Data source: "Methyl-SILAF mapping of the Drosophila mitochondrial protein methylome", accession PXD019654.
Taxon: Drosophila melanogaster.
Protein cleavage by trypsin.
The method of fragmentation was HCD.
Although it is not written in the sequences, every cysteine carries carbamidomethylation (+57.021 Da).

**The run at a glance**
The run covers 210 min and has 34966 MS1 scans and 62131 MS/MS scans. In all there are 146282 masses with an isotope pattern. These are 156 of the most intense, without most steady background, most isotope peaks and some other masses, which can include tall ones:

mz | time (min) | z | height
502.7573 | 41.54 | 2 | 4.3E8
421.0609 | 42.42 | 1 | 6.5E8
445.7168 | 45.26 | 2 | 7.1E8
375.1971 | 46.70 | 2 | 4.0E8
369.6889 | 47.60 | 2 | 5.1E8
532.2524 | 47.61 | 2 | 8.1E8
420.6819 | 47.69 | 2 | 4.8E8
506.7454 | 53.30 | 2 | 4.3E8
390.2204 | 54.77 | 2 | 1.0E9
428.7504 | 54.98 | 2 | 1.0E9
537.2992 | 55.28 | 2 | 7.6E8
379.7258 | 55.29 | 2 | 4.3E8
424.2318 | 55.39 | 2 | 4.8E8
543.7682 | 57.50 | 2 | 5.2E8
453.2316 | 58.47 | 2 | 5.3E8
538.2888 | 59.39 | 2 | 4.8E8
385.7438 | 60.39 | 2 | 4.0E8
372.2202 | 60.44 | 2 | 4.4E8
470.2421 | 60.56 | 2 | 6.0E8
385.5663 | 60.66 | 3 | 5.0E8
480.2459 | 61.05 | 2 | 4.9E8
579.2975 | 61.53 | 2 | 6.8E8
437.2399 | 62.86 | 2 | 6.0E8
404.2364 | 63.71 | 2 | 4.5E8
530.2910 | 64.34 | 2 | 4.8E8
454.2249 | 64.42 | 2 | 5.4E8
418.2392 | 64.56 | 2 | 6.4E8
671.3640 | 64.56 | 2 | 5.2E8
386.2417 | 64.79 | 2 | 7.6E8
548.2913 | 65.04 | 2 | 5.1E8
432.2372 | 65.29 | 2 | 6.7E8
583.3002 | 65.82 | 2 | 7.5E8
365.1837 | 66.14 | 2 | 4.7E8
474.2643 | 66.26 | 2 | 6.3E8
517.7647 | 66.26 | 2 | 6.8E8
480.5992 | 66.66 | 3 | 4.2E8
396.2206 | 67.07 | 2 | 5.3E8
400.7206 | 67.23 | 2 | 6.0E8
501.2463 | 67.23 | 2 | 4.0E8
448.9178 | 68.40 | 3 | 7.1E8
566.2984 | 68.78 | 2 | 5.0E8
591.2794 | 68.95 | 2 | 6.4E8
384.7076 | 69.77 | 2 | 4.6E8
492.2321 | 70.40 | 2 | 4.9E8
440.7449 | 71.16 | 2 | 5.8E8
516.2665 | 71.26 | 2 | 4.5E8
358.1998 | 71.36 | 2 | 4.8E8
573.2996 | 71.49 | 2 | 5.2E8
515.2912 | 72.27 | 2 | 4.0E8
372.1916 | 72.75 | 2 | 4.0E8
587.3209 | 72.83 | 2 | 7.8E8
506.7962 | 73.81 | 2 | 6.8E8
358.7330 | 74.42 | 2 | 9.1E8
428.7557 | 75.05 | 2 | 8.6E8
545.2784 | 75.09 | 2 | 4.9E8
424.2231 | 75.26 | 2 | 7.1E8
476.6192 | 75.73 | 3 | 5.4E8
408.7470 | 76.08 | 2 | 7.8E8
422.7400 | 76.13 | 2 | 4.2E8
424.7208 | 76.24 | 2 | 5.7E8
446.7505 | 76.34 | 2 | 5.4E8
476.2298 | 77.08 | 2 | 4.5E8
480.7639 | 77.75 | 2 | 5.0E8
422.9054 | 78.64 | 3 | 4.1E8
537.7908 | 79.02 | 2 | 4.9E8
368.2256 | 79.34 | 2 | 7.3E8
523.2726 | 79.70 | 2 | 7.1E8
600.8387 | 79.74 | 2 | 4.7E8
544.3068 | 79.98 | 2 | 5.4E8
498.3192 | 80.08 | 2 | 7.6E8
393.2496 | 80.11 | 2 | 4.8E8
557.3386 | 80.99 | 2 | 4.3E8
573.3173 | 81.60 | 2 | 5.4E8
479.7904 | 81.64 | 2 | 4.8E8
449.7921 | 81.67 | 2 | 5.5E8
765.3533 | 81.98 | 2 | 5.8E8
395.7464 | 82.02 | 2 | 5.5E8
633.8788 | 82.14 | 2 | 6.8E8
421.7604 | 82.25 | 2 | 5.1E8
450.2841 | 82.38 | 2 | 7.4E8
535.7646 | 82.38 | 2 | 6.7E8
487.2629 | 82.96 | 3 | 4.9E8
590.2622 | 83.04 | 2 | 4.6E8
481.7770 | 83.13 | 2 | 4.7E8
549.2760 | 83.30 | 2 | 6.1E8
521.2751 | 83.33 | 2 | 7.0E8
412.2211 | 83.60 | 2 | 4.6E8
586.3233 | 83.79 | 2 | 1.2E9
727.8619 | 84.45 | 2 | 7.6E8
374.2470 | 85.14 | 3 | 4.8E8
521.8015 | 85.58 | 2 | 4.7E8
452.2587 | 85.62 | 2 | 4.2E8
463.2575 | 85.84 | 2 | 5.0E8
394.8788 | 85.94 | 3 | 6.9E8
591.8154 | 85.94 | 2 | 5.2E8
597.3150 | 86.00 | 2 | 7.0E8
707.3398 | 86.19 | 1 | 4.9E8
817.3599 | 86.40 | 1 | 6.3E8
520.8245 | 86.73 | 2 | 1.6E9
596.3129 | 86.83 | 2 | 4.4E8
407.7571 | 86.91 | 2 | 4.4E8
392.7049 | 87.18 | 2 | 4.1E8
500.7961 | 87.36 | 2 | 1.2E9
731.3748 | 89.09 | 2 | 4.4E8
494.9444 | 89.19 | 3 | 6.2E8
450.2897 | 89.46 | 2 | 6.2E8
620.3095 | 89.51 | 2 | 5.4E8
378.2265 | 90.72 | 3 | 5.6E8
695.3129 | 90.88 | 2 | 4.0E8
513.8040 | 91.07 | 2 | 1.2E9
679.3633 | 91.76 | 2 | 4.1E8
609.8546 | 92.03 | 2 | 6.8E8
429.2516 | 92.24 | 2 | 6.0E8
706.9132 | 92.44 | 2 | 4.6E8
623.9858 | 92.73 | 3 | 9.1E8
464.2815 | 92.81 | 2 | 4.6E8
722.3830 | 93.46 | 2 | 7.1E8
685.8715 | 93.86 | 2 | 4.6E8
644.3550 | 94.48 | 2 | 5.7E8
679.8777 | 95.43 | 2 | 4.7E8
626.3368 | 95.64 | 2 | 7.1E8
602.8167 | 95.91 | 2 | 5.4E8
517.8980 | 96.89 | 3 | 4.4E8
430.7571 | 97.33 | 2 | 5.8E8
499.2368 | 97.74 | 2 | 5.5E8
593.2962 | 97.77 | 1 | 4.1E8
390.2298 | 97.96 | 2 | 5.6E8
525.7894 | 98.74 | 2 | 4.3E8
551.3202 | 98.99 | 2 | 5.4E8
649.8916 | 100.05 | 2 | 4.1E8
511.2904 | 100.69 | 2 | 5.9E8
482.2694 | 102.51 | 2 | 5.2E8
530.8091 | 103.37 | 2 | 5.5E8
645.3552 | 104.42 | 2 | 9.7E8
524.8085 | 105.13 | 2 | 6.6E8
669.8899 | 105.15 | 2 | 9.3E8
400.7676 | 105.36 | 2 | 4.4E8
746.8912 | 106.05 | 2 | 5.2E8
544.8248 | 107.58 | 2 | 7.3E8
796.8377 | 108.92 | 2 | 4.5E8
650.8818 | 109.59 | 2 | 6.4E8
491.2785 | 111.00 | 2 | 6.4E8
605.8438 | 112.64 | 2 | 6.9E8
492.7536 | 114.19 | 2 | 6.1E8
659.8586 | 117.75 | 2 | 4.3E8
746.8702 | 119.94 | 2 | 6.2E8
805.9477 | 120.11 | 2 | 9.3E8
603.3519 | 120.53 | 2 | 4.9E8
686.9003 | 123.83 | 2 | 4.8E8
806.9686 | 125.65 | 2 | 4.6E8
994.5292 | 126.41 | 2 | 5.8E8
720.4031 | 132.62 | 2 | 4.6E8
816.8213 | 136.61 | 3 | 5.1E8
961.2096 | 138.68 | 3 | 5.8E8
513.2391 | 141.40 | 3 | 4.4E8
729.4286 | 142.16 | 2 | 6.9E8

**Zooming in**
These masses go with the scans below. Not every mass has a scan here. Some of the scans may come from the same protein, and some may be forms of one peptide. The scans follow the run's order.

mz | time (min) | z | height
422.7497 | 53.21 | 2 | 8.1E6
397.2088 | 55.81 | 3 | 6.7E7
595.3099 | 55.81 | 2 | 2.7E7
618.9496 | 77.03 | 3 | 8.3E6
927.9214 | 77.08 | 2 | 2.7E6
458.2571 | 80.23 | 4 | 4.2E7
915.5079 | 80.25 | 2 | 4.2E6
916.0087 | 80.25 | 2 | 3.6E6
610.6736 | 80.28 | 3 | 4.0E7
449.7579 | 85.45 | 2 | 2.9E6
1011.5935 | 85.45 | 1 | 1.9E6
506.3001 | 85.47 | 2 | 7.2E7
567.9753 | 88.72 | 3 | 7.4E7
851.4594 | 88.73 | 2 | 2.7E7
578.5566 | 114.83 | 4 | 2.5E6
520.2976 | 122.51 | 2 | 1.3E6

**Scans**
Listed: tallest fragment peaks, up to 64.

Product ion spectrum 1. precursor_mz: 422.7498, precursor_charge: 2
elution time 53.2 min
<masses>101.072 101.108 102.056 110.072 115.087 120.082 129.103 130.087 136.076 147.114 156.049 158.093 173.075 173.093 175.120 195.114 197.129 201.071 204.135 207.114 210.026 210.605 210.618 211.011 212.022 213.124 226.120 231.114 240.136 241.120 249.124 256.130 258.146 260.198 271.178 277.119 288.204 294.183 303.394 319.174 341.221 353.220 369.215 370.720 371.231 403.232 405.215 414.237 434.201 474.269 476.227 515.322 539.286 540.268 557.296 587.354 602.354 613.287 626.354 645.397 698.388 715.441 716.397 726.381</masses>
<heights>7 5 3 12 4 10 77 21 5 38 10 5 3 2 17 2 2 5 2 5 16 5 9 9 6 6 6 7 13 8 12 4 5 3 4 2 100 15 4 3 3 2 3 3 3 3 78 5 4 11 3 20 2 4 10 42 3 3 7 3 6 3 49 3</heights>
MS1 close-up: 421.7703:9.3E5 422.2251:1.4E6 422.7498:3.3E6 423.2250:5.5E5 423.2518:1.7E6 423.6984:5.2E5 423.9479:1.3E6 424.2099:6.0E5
Top hit: KEIADLR (0.99)
From: Heat shock 70 kDa protein cognate 5 (Hsc70-5, P29845)
Matched peaks: 101.11 a1; 102.06 imm. E; 158.09 y1-NH3; 175.12 y1; 213.12 b4-NH3++; 240.14 b2-H2O; 241.12 b2-NH3; 258.15 b2; 271.18 y2-NH3; 288.20 y2; 294.18 y5++; 353.22 b3-H2O; 371.23 b3; 403.23 y3; 414.24 precursor-NH3++; 474.27 y4; 539.29 b5-H2O; 540.27 b5-NH3; 557.30 b5; 587.35 y5; 698.39 y6-H2O; 716.40 y6

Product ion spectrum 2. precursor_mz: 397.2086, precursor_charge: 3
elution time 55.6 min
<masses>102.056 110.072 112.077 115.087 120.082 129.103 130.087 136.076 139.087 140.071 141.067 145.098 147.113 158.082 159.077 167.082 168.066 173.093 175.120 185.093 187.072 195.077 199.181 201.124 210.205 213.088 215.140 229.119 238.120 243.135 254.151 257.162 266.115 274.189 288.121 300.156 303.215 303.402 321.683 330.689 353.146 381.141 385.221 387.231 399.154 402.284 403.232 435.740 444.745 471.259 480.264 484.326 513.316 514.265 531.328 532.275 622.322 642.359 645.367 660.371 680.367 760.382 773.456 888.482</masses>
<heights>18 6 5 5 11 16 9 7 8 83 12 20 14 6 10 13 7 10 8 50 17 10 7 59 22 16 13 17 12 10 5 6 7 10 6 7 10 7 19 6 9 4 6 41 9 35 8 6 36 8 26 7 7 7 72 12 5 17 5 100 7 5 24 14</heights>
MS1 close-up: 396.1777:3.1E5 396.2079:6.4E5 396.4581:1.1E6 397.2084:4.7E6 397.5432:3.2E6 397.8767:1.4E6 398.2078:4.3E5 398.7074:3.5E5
Top hit: ETADLEEVRK (0.99)
From: Heat shock 70 kDa protein cognate 5 (Hsc70-5, P29845)
Matched peaks: 102.06 a1; 129.10 y1-H2O; 130.09 y1-NH3; 145.10 int. TA-CO; 147.11 y1; 159.08 int. AD-CO; 173.09 int. TA; 187.07 int. AD; 201.12 int. DL-CO; 213.09 b2-H2O; 215.14 int. LE-CO; 229.12 int. DL; 243.14 int. LE; 257.16 y4-H2O++; 288.12 int. TAD; 300.16 int. ADL; 303.22 y2; 321.68 y5-H2O++; 330.69 y5++; 385.22 int. EVR; 387.23 y6++; 399.15 b4-H2O; 402.28 y3; 435.74 y7-H2O++; 444.75 y7++; 471.26 y8-H2O++; 480.26 y8++; 513.32 y4-H2O; 514.27 int. EEVR; 531.33 y4; 642.36 y5-H2O; 660.37 y5; 773.46 y6; 888.48 y7

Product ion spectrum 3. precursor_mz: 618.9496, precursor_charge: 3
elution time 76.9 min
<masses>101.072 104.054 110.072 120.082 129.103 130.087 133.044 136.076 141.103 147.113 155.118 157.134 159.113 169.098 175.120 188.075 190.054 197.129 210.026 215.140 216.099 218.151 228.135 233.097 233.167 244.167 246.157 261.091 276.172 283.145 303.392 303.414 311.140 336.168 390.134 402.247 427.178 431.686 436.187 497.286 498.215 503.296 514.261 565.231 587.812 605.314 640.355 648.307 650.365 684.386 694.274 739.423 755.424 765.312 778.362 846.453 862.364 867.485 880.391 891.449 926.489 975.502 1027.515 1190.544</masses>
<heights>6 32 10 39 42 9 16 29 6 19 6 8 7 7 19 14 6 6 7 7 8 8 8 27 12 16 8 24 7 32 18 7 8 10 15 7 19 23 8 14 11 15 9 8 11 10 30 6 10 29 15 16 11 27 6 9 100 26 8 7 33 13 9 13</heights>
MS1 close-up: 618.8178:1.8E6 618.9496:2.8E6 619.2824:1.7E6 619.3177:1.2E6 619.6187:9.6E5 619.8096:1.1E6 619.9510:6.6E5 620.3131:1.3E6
Top hit: MEEFKSQLPAEECEK (0.99)
From: Heat shock 70 kDa protein cognate 5 (Hsc70-5, P29845)
Matched peaks: 101.07 imm. Q; 104.05 imm. M; 120.08 imm. F; 129.10 y1-H2O; 130.09 y1-NH3; 133.04 imm. C(cam); 147.11 y1; 233.10 a2; 261.09 b2; 390.13 b3; 431.69 y7++; 436.19 y3; 565.23 y4; 694.27 y5; 765.31 y6; 862.36 y7; 880.39 b7; 1190.54 y10

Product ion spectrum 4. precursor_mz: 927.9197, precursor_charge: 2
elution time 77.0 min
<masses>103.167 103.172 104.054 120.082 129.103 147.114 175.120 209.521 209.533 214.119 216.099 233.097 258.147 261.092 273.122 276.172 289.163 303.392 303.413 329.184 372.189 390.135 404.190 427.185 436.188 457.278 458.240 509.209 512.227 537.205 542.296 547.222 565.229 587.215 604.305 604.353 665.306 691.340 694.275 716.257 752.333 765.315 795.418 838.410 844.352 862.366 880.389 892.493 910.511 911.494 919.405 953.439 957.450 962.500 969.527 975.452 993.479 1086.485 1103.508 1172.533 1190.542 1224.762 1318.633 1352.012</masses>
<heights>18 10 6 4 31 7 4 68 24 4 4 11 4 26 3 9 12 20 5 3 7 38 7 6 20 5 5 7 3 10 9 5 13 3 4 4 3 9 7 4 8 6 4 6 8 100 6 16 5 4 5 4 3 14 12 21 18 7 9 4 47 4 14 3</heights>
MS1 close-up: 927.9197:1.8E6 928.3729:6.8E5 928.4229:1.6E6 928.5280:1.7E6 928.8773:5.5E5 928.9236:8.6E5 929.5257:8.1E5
Same neutral mass as scan 3, at another charge and at about the same time. The peaks in common include scan 3's b7, y1, y3, y4, y5, y6, y7 and y10.
Top hit: MEEFKSQLPAEECEK (0.99)
From: Heat shock 70 kDa protein cognate 5 (Hsc70-5, P29845)
Matched peaks: 104.05 imm. M; 120.08 imm. F; 129.10 y1-H2O; 147.11 y1; 216.10 int. SQ; 233.10 a2; 258.15 y2-H2O; 261.09 b2; 276.17 int. FK; 329.18 int. SQL; 390.14 b3; 427.19 int. PAEE; 436.19 y3; 457.28 int. KSQL; 509.21 a4; 537.21 b4; 547.22 y4-H2O; 565.23 y4; 587.22 int. PAEEC; 665.31 b5; 694.28 y5; 716.26 int. PAEECE; 752.33 b6; 765.32 y6; 844.35 y7-H2O; 862.37 y7; 880.39 b7; 919.41 precursor-NH3++; 975.45 y8; 993.48 b8; 1086.49 y9-NH3; 1103.51 y9; 1172.53 y10-H2O; 1190.54 y10; 1318.63 y11

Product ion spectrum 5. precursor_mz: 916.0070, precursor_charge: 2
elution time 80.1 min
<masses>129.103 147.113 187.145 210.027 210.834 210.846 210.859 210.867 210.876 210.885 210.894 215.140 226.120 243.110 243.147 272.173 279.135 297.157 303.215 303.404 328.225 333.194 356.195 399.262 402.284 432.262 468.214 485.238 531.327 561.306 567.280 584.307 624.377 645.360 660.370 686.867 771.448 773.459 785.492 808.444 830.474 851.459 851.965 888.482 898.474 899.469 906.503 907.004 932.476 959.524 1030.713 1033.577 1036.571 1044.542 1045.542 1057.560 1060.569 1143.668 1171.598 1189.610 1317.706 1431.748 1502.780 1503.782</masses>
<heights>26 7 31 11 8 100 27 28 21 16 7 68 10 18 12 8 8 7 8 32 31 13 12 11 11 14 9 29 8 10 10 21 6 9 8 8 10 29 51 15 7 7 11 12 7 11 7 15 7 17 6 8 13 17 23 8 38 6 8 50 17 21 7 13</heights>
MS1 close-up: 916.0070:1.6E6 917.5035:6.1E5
Top hit: TLLANKETADLEEVRK at M+1 (0.99)
From: Heat shock 70 kDa protein cognate 5 (Hsc70-5, P29845)
Matched peaks: 129.10 y1-H2O; 147.11 y1; 187.15 a2; 215.14 b2; 303.22 y2; 328.23 b3; 399.26 b4; 402.28 y3; 531.33 y4; 624.38 b6-NH3; 660.37 y5; 773.46 y6; 808.44 y14++; 888.48 y7; 906.50 precursor-H2O++; 907.00 precursor-H2O++ M+1; 959.52 y8; 1057.56 b10; 1060.57 y9; 1171.60 y10-H2O; 1189.61 y10; 1317.71 y11; 1431.75 y12; 1502.78 y13; 1503.78 y13 M+1

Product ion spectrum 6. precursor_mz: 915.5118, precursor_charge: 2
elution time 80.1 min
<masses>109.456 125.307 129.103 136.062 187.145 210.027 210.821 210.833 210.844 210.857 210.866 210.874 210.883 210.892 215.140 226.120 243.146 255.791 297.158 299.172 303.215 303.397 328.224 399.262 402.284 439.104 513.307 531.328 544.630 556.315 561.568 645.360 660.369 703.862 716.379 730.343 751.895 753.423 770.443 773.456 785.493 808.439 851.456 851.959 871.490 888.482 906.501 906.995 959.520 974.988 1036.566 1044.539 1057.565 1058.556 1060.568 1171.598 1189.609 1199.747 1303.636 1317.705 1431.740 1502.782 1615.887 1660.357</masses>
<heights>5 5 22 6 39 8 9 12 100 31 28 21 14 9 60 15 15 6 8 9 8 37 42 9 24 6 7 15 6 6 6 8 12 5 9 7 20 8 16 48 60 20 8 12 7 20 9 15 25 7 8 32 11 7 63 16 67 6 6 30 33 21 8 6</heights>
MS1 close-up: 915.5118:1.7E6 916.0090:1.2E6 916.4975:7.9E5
Compared with scan 2, this peptide measures about 640.41 Da heavier. Shared peaks include that scan's y2, y3, y4, y5, y6 and y7.
Top hit: TLLANKETADLEEVRK (0.90)
From: Heat shock 70 kDa protein cognate 5 (Hsc70-5, P29845)
Matched peaks: 129.10 y1-H2O; 187.15 a2; 215.14 b2; 243.15 int. NK; 299.17 int. LAN; 303.22 y2; 328.22 b3; 399.26 b4; 402.28 y3; 513.31 b5; 531.33 y4; 660.37 y5; 716.38 y12++; 751.90 y13++; 753.42 b7-NH3; 770.44 b7; 773.46 y6; 808.44 y14++; 871.49 b8; 888.48 y7; 906.50 precursor-H2O++; 907.00 precursor-NH3++; 959.52 y8; 1057.57 b10; 1060.57 y9; 1171.60 y10-H2O; 1189.61 y10; 1317.71 y11; 1431.74 y12; 1502.78 y13

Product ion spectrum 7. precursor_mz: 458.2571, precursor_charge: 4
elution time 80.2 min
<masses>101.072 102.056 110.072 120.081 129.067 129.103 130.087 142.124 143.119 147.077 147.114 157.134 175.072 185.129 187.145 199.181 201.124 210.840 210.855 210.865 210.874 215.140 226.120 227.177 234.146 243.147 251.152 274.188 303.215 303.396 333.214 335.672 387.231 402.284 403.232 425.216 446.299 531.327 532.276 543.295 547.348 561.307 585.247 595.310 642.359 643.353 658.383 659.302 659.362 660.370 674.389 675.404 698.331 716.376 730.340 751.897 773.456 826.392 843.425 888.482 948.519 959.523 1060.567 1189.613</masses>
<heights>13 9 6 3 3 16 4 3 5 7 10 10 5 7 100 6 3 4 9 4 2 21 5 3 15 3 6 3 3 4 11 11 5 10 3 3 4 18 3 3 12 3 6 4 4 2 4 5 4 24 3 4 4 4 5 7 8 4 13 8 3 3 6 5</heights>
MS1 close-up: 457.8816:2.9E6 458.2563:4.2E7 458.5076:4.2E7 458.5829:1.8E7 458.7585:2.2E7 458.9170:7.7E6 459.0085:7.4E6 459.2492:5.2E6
The same neutral mass as scan 6, at another charge and at about the same time. Shared peaks include that scan's y5, y6, y7, y8, y9, y10, y12++ and y13++.
Top hit: TLLANKETADLEEVRK (0.99)
From: Heat shock 70 kDa protein cognate 5 (Hsc70-5, P29845)
Matched peaks: 102.06 imm. E; 129.10 y1-H2O; 130.09 y1-NH3; 147.11 y1; 157.13 int. LA-CO; 185.13 int. LA; 187.15 a2; 199.18 int. LL-CO; 215.14 b2; 227.18 int. LL; 243.15 int. NK; 303.22 y2; 387.23 y6++; 402.28 y3; 531.33 y4; 595.31 y10++; 642.36 y5-H2O; 659.36 y11++; 660.37 y5; 716.38 y12++; 751.90 y13++; 773.46 y6; 888.48 y7; 959.52 y8; 1060.57 y9; 1189.61 y10

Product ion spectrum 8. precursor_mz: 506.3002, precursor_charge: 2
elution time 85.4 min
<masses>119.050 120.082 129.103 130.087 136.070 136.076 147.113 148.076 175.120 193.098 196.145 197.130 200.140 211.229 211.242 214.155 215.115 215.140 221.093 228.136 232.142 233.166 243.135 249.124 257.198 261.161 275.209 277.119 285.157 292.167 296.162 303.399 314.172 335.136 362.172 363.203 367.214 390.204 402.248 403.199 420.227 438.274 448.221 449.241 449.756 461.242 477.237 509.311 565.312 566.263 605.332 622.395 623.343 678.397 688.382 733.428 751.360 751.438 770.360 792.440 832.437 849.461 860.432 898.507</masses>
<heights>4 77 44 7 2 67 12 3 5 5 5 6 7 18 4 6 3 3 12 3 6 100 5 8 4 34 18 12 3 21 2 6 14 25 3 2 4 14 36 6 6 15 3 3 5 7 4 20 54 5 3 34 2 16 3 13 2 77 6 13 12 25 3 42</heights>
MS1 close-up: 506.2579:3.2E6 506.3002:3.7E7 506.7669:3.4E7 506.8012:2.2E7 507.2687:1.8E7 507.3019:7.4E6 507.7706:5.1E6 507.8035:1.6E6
Top hit: LFELAYKK (0.99)
From: Heat shock 70 kDa protein cognate 5 (Hsc70-5, P29845)
Matched peaks: 120.08 imm. F; 129.10 y1-H2O; 130.09 y1-NH3; 136.08 imm. Y; 147.11 y1; 215.14 int. EL-CO; 233.17 a2; 243.14 int. EL; 249.12 int. FE-CO; 257.20 y2-H2O; 261.16 b2; 275.21 y2; 277.12 int. FE; 292.17 int. YK; 296.16 int. ELA-H2O; 314.17 int. ELA; 363.20 int. AYK; 367.21 y6-H2O++; 390.20 b3; 438.27 y3; 449.76 y7++; 461.24 int. FELA; 477.24 int. ELAY; 509.31 y4; 622.40 y5; 733.43 y6-H2O; 751.44 y6; 898.51 y7

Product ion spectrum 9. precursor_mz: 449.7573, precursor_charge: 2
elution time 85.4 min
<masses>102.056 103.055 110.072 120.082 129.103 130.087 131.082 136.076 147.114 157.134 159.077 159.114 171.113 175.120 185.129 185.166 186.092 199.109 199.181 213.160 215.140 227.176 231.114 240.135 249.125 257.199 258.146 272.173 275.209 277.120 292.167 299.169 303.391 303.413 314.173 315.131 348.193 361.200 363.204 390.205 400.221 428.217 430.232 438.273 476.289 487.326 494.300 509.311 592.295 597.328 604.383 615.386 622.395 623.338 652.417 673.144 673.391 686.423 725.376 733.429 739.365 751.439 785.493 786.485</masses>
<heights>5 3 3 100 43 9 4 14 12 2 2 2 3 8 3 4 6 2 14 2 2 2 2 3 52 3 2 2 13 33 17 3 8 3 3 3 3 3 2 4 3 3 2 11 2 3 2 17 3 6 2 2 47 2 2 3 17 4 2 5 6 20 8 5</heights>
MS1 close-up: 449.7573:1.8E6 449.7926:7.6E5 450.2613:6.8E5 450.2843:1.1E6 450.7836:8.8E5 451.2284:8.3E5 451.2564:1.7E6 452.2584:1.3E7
Compared with scan 8, this peptide measures about 113.09 Da lighter. The two peak together, so the shorter may have broken off the longer in the ion source. The peaks in common include that scan's y1, y2, y3, y4, y5 and y6. Moved by the same mass: scan 8's b3 to 277.12 (b2 here).
Top hit: FELAYKK (0.99)
From: Heat shock 70 kDa protein cognate 5 (Hsc70-5, P29845)
Matched peaks: 102.06 imm. E; 120.08 imm. F; 129.10 y1-H2O; 130.09 y1-NH3; 136.08 imm. Y; 147.11 y1; 157.13 int. LA-CO; 185.13 int. LA; 249.13 a2; 257.20 y2-H2O; 275.21 y2; 277.12 b2; 292.17 int. YK; 314.17 int. ELA; 348.19 int. LAY; 363.20 int. AYK; 390.21 b3; 438.27 y3; 476.29 int. LAYK; 509.31 y4; 622.40 y5; 733.43 y6-H2O; 751.44 y6

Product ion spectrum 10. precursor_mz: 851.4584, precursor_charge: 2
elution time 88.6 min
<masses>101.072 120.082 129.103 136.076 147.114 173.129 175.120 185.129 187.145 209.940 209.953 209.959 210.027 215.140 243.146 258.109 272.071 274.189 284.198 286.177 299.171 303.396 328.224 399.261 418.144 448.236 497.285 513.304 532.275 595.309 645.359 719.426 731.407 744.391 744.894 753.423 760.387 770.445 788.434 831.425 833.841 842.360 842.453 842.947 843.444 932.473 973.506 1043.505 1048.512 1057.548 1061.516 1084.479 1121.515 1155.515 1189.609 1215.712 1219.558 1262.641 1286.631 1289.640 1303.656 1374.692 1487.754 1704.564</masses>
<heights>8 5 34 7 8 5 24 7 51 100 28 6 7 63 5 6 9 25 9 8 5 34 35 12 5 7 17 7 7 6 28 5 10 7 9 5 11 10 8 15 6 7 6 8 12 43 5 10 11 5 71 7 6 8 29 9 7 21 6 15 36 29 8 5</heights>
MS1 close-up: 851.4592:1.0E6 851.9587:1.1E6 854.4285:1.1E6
Relative to scan 7, the neutral mass is about 128.10 Da lighter. Shared peaks include that scan's b2. Moved by the same mass: scan 7's y2 to 175.12 (y1 here), y3 to 274.19 (y2 here), y5 to 532.28 (y4 here), y6 to 645.36 (y5 here), y7 to 760.39 (y6 here).
Top hit: TLLANKETADLEEVR (0.99)
From: Heat shock 70 kDa protein cognate 5 (Hsc70-5, P29845)
Matched peaks: 175.12 y1; 185.13 int. LA; 187.15 a2; 215.14 b2; 243.15 int. NK; 274.19 y2; 299.17 int. LAN; 328.22 b3; 399.26 b4; 513.30 b5; 532.28 y4; 595.31 y10++; 645.36 y5; 744.39 y13++; 744.89 y13++ M+1; 753.42 b7-NH3; 760.39 y6; 770.45 b7; 831.43 y7; 842.45 precursor-H2O++; 842.95 precursor-NH3++; 843.44 precursor-NH3++ M+1; 932.47 y8; 1043.51 y9-H2O; 1057.55 b10; 1061.52 y9; 1189.61 y10; 1286.63 y11-NH3; 1303.66 y11; 1374.69 y12

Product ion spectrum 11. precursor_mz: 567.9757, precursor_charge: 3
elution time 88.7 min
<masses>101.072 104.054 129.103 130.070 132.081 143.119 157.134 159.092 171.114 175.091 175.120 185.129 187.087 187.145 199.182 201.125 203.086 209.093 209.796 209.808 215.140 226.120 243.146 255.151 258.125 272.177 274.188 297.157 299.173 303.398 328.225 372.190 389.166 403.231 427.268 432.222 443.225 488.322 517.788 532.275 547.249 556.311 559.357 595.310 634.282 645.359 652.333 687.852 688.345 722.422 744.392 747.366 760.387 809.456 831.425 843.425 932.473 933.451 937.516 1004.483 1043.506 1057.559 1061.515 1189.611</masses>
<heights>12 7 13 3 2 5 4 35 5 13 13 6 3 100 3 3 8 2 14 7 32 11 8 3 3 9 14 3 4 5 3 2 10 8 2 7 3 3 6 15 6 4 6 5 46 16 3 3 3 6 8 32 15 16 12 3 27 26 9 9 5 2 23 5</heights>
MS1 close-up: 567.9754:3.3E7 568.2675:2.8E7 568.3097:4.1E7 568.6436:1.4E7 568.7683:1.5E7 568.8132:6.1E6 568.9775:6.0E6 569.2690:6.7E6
Same neutral mass as scan 10, in a different charge state and at about the same time. Shared peaks include that scan's y5, y6, y7, y8, y9, y10, y10++ and y13++.
Top hit: TLLANKETADLEEVR (0.99)
From: Heat shock 70 kDa protein cognate 5 (Hsc70-5, P29845)
Matched peaks: 157.13 int. LA-CO; 175.12 y1; 185.13 int. LA; 187.15 a2; 215.14 b2; 243.15 int. NK; 258.13 y4-NH3++; 274.19 y2; 299.17 int. LAN; 328.23 b3; 372.19 int. NKE; 403.23 y3; 427.27 int. LANK; 443.23 int. ANKE; 532.28 y4; 595.31 y10++; 645.36 y5; 652.33 y11++; 687.85 y12++; 744.39 y13++; 760.39 y6; 831.43 y7; 932.47 y8; 1043.51 y9-H2O; 1057.56 b10; 1061.52 y9; 1189.61 y10
Likely co-fragmented peptide: MAWLSDQER (2+, m/z 568.27): 203.09 b2; 389.17 b3; 432.22 y3; 547.25 y4; 634.28 y5; 747.37 y6; 933.45 y7; 1004.48 y8

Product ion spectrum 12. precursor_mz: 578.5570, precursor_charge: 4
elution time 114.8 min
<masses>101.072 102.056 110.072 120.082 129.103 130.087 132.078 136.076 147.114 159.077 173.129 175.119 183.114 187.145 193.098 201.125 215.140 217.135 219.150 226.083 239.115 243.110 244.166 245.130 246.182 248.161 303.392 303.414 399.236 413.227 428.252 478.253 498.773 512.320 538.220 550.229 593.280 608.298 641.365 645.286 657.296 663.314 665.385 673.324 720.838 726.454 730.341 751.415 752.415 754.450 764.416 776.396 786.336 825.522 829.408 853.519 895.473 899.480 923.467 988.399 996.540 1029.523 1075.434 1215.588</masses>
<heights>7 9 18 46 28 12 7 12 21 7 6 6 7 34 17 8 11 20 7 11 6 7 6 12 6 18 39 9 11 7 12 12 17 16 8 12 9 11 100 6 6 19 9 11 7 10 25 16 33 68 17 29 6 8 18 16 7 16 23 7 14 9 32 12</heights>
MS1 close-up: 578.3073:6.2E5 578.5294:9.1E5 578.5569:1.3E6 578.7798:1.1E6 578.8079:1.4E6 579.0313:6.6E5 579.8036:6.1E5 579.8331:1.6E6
Top hit: RELIEIVNQGESIVHDTETK at M+1 (0.98)
From: Heat shock 70 kDa protein cognate 5 (Hsc70-5, P29845)
Matched peaks: 101.07 imm. Q; 102.06 imm. E; 110.07 imm. H; 129.10 y1-H2O; 130.09 y1-NH3; 147.11 y1; 248.16 y2; 399.24 b3; 478.25 y4; 512.32 b4; 593.28 y5; 608.30 y11++; 641.37 b5; 720.84 y13-NH3++; 726.45 a6; 730.34 y6; 754.45 b6; 825.52 a7; 829.41 y7; 853.52 b7; 1029.52 y9; 1215.59 y11

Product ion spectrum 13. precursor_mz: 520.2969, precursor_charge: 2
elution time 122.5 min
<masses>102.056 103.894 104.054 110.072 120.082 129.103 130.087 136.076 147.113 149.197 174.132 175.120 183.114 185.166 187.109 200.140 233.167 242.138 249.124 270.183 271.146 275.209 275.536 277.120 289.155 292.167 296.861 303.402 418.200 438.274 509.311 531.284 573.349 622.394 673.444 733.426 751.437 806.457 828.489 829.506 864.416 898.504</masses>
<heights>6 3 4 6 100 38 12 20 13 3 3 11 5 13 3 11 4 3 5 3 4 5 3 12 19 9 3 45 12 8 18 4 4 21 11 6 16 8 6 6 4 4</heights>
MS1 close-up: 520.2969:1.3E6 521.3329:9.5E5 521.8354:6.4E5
Compared with scan 8, this peptide measures about 27.99 Da heavier. The peaks in common include scan 8's y1, y2, y3, y4, y5, y6 and y7. Shifted by that mass: scan 8's b2 to 289.16, b3 to 418.20.
Top hit: [Formyl]-LFELAYKK (0.90)
From: Heat shock 70 kDa protein cognate 5 (Hsc70-5, P29845)
Matched peaks: 102.06 imm. E; 120.08 imm. F; 129.10 y1-H2O; 130.09 y1-NH3; 136.08 imm. Y; 147.11 y1; 249.12 int. FE-CO; 271.15 b2-H2O; 275.21 y2; 277.12 int. FE; 289.16 b2; 292.17 int. YK; 418.20 b3; 438.27 y3; 509.31 y4; 531.28 b4; 622.39 y5; 733.43 y6-H2O; 751.44 y6; 898.50 y7

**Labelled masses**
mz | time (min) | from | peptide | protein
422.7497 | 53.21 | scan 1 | KEIADLR | Hsc70-5
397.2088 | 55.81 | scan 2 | ETADLEEVRK | Hsc70-5
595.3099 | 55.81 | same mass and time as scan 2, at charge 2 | ETADLEEVRK | Hsc70-5
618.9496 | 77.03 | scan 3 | MEEFKSQLPAEECEK | Hsc70-5
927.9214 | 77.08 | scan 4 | MEEFKSQLPAEECEK | Hsc70-5
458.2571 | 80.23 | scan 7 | TLLANKETADLEEVRK | Hsc70-5
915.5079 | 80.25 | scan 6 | TLLANKETADLEEVRK | Hsc70-5
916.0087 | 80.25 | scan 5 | TLLANKETADLEEVRK at M+1 | Hsc70-5
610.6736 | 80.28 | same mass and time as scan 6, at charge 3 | TLLANKETADLEEVRK | Hsc70-5
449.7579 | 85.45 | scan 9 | FELAYKK | Hsc70-5
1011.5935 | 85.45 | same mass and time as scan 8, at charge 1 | LFELAYKK | Hsc70-5
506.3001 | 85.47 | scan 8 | LFELAYKK | Hsc70-5
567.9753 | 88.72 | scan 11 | TLLANKETADLEEVR | Hsc70-5
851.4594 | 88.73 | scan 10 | TLLANKETADLEEVR | Hsc70-5
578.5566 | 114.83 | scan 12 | RELIEIVNQGESIVHDTETK at M+1 | Hsc70-5
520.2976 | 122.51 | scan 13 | [Formyl]-LFELAYKK | Hsc70-5

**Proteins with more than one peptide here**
- Scans 1, 2, 3, 4, 5, 6, 7, 8, 9, 10, 11, 12 and 13: 8 peptides of Heat shock 70 kDa protein cognate 5 (Hsc70-5, P29845). These scans cover residues 576-610, 613-635 and 647-654 of its 686 residues.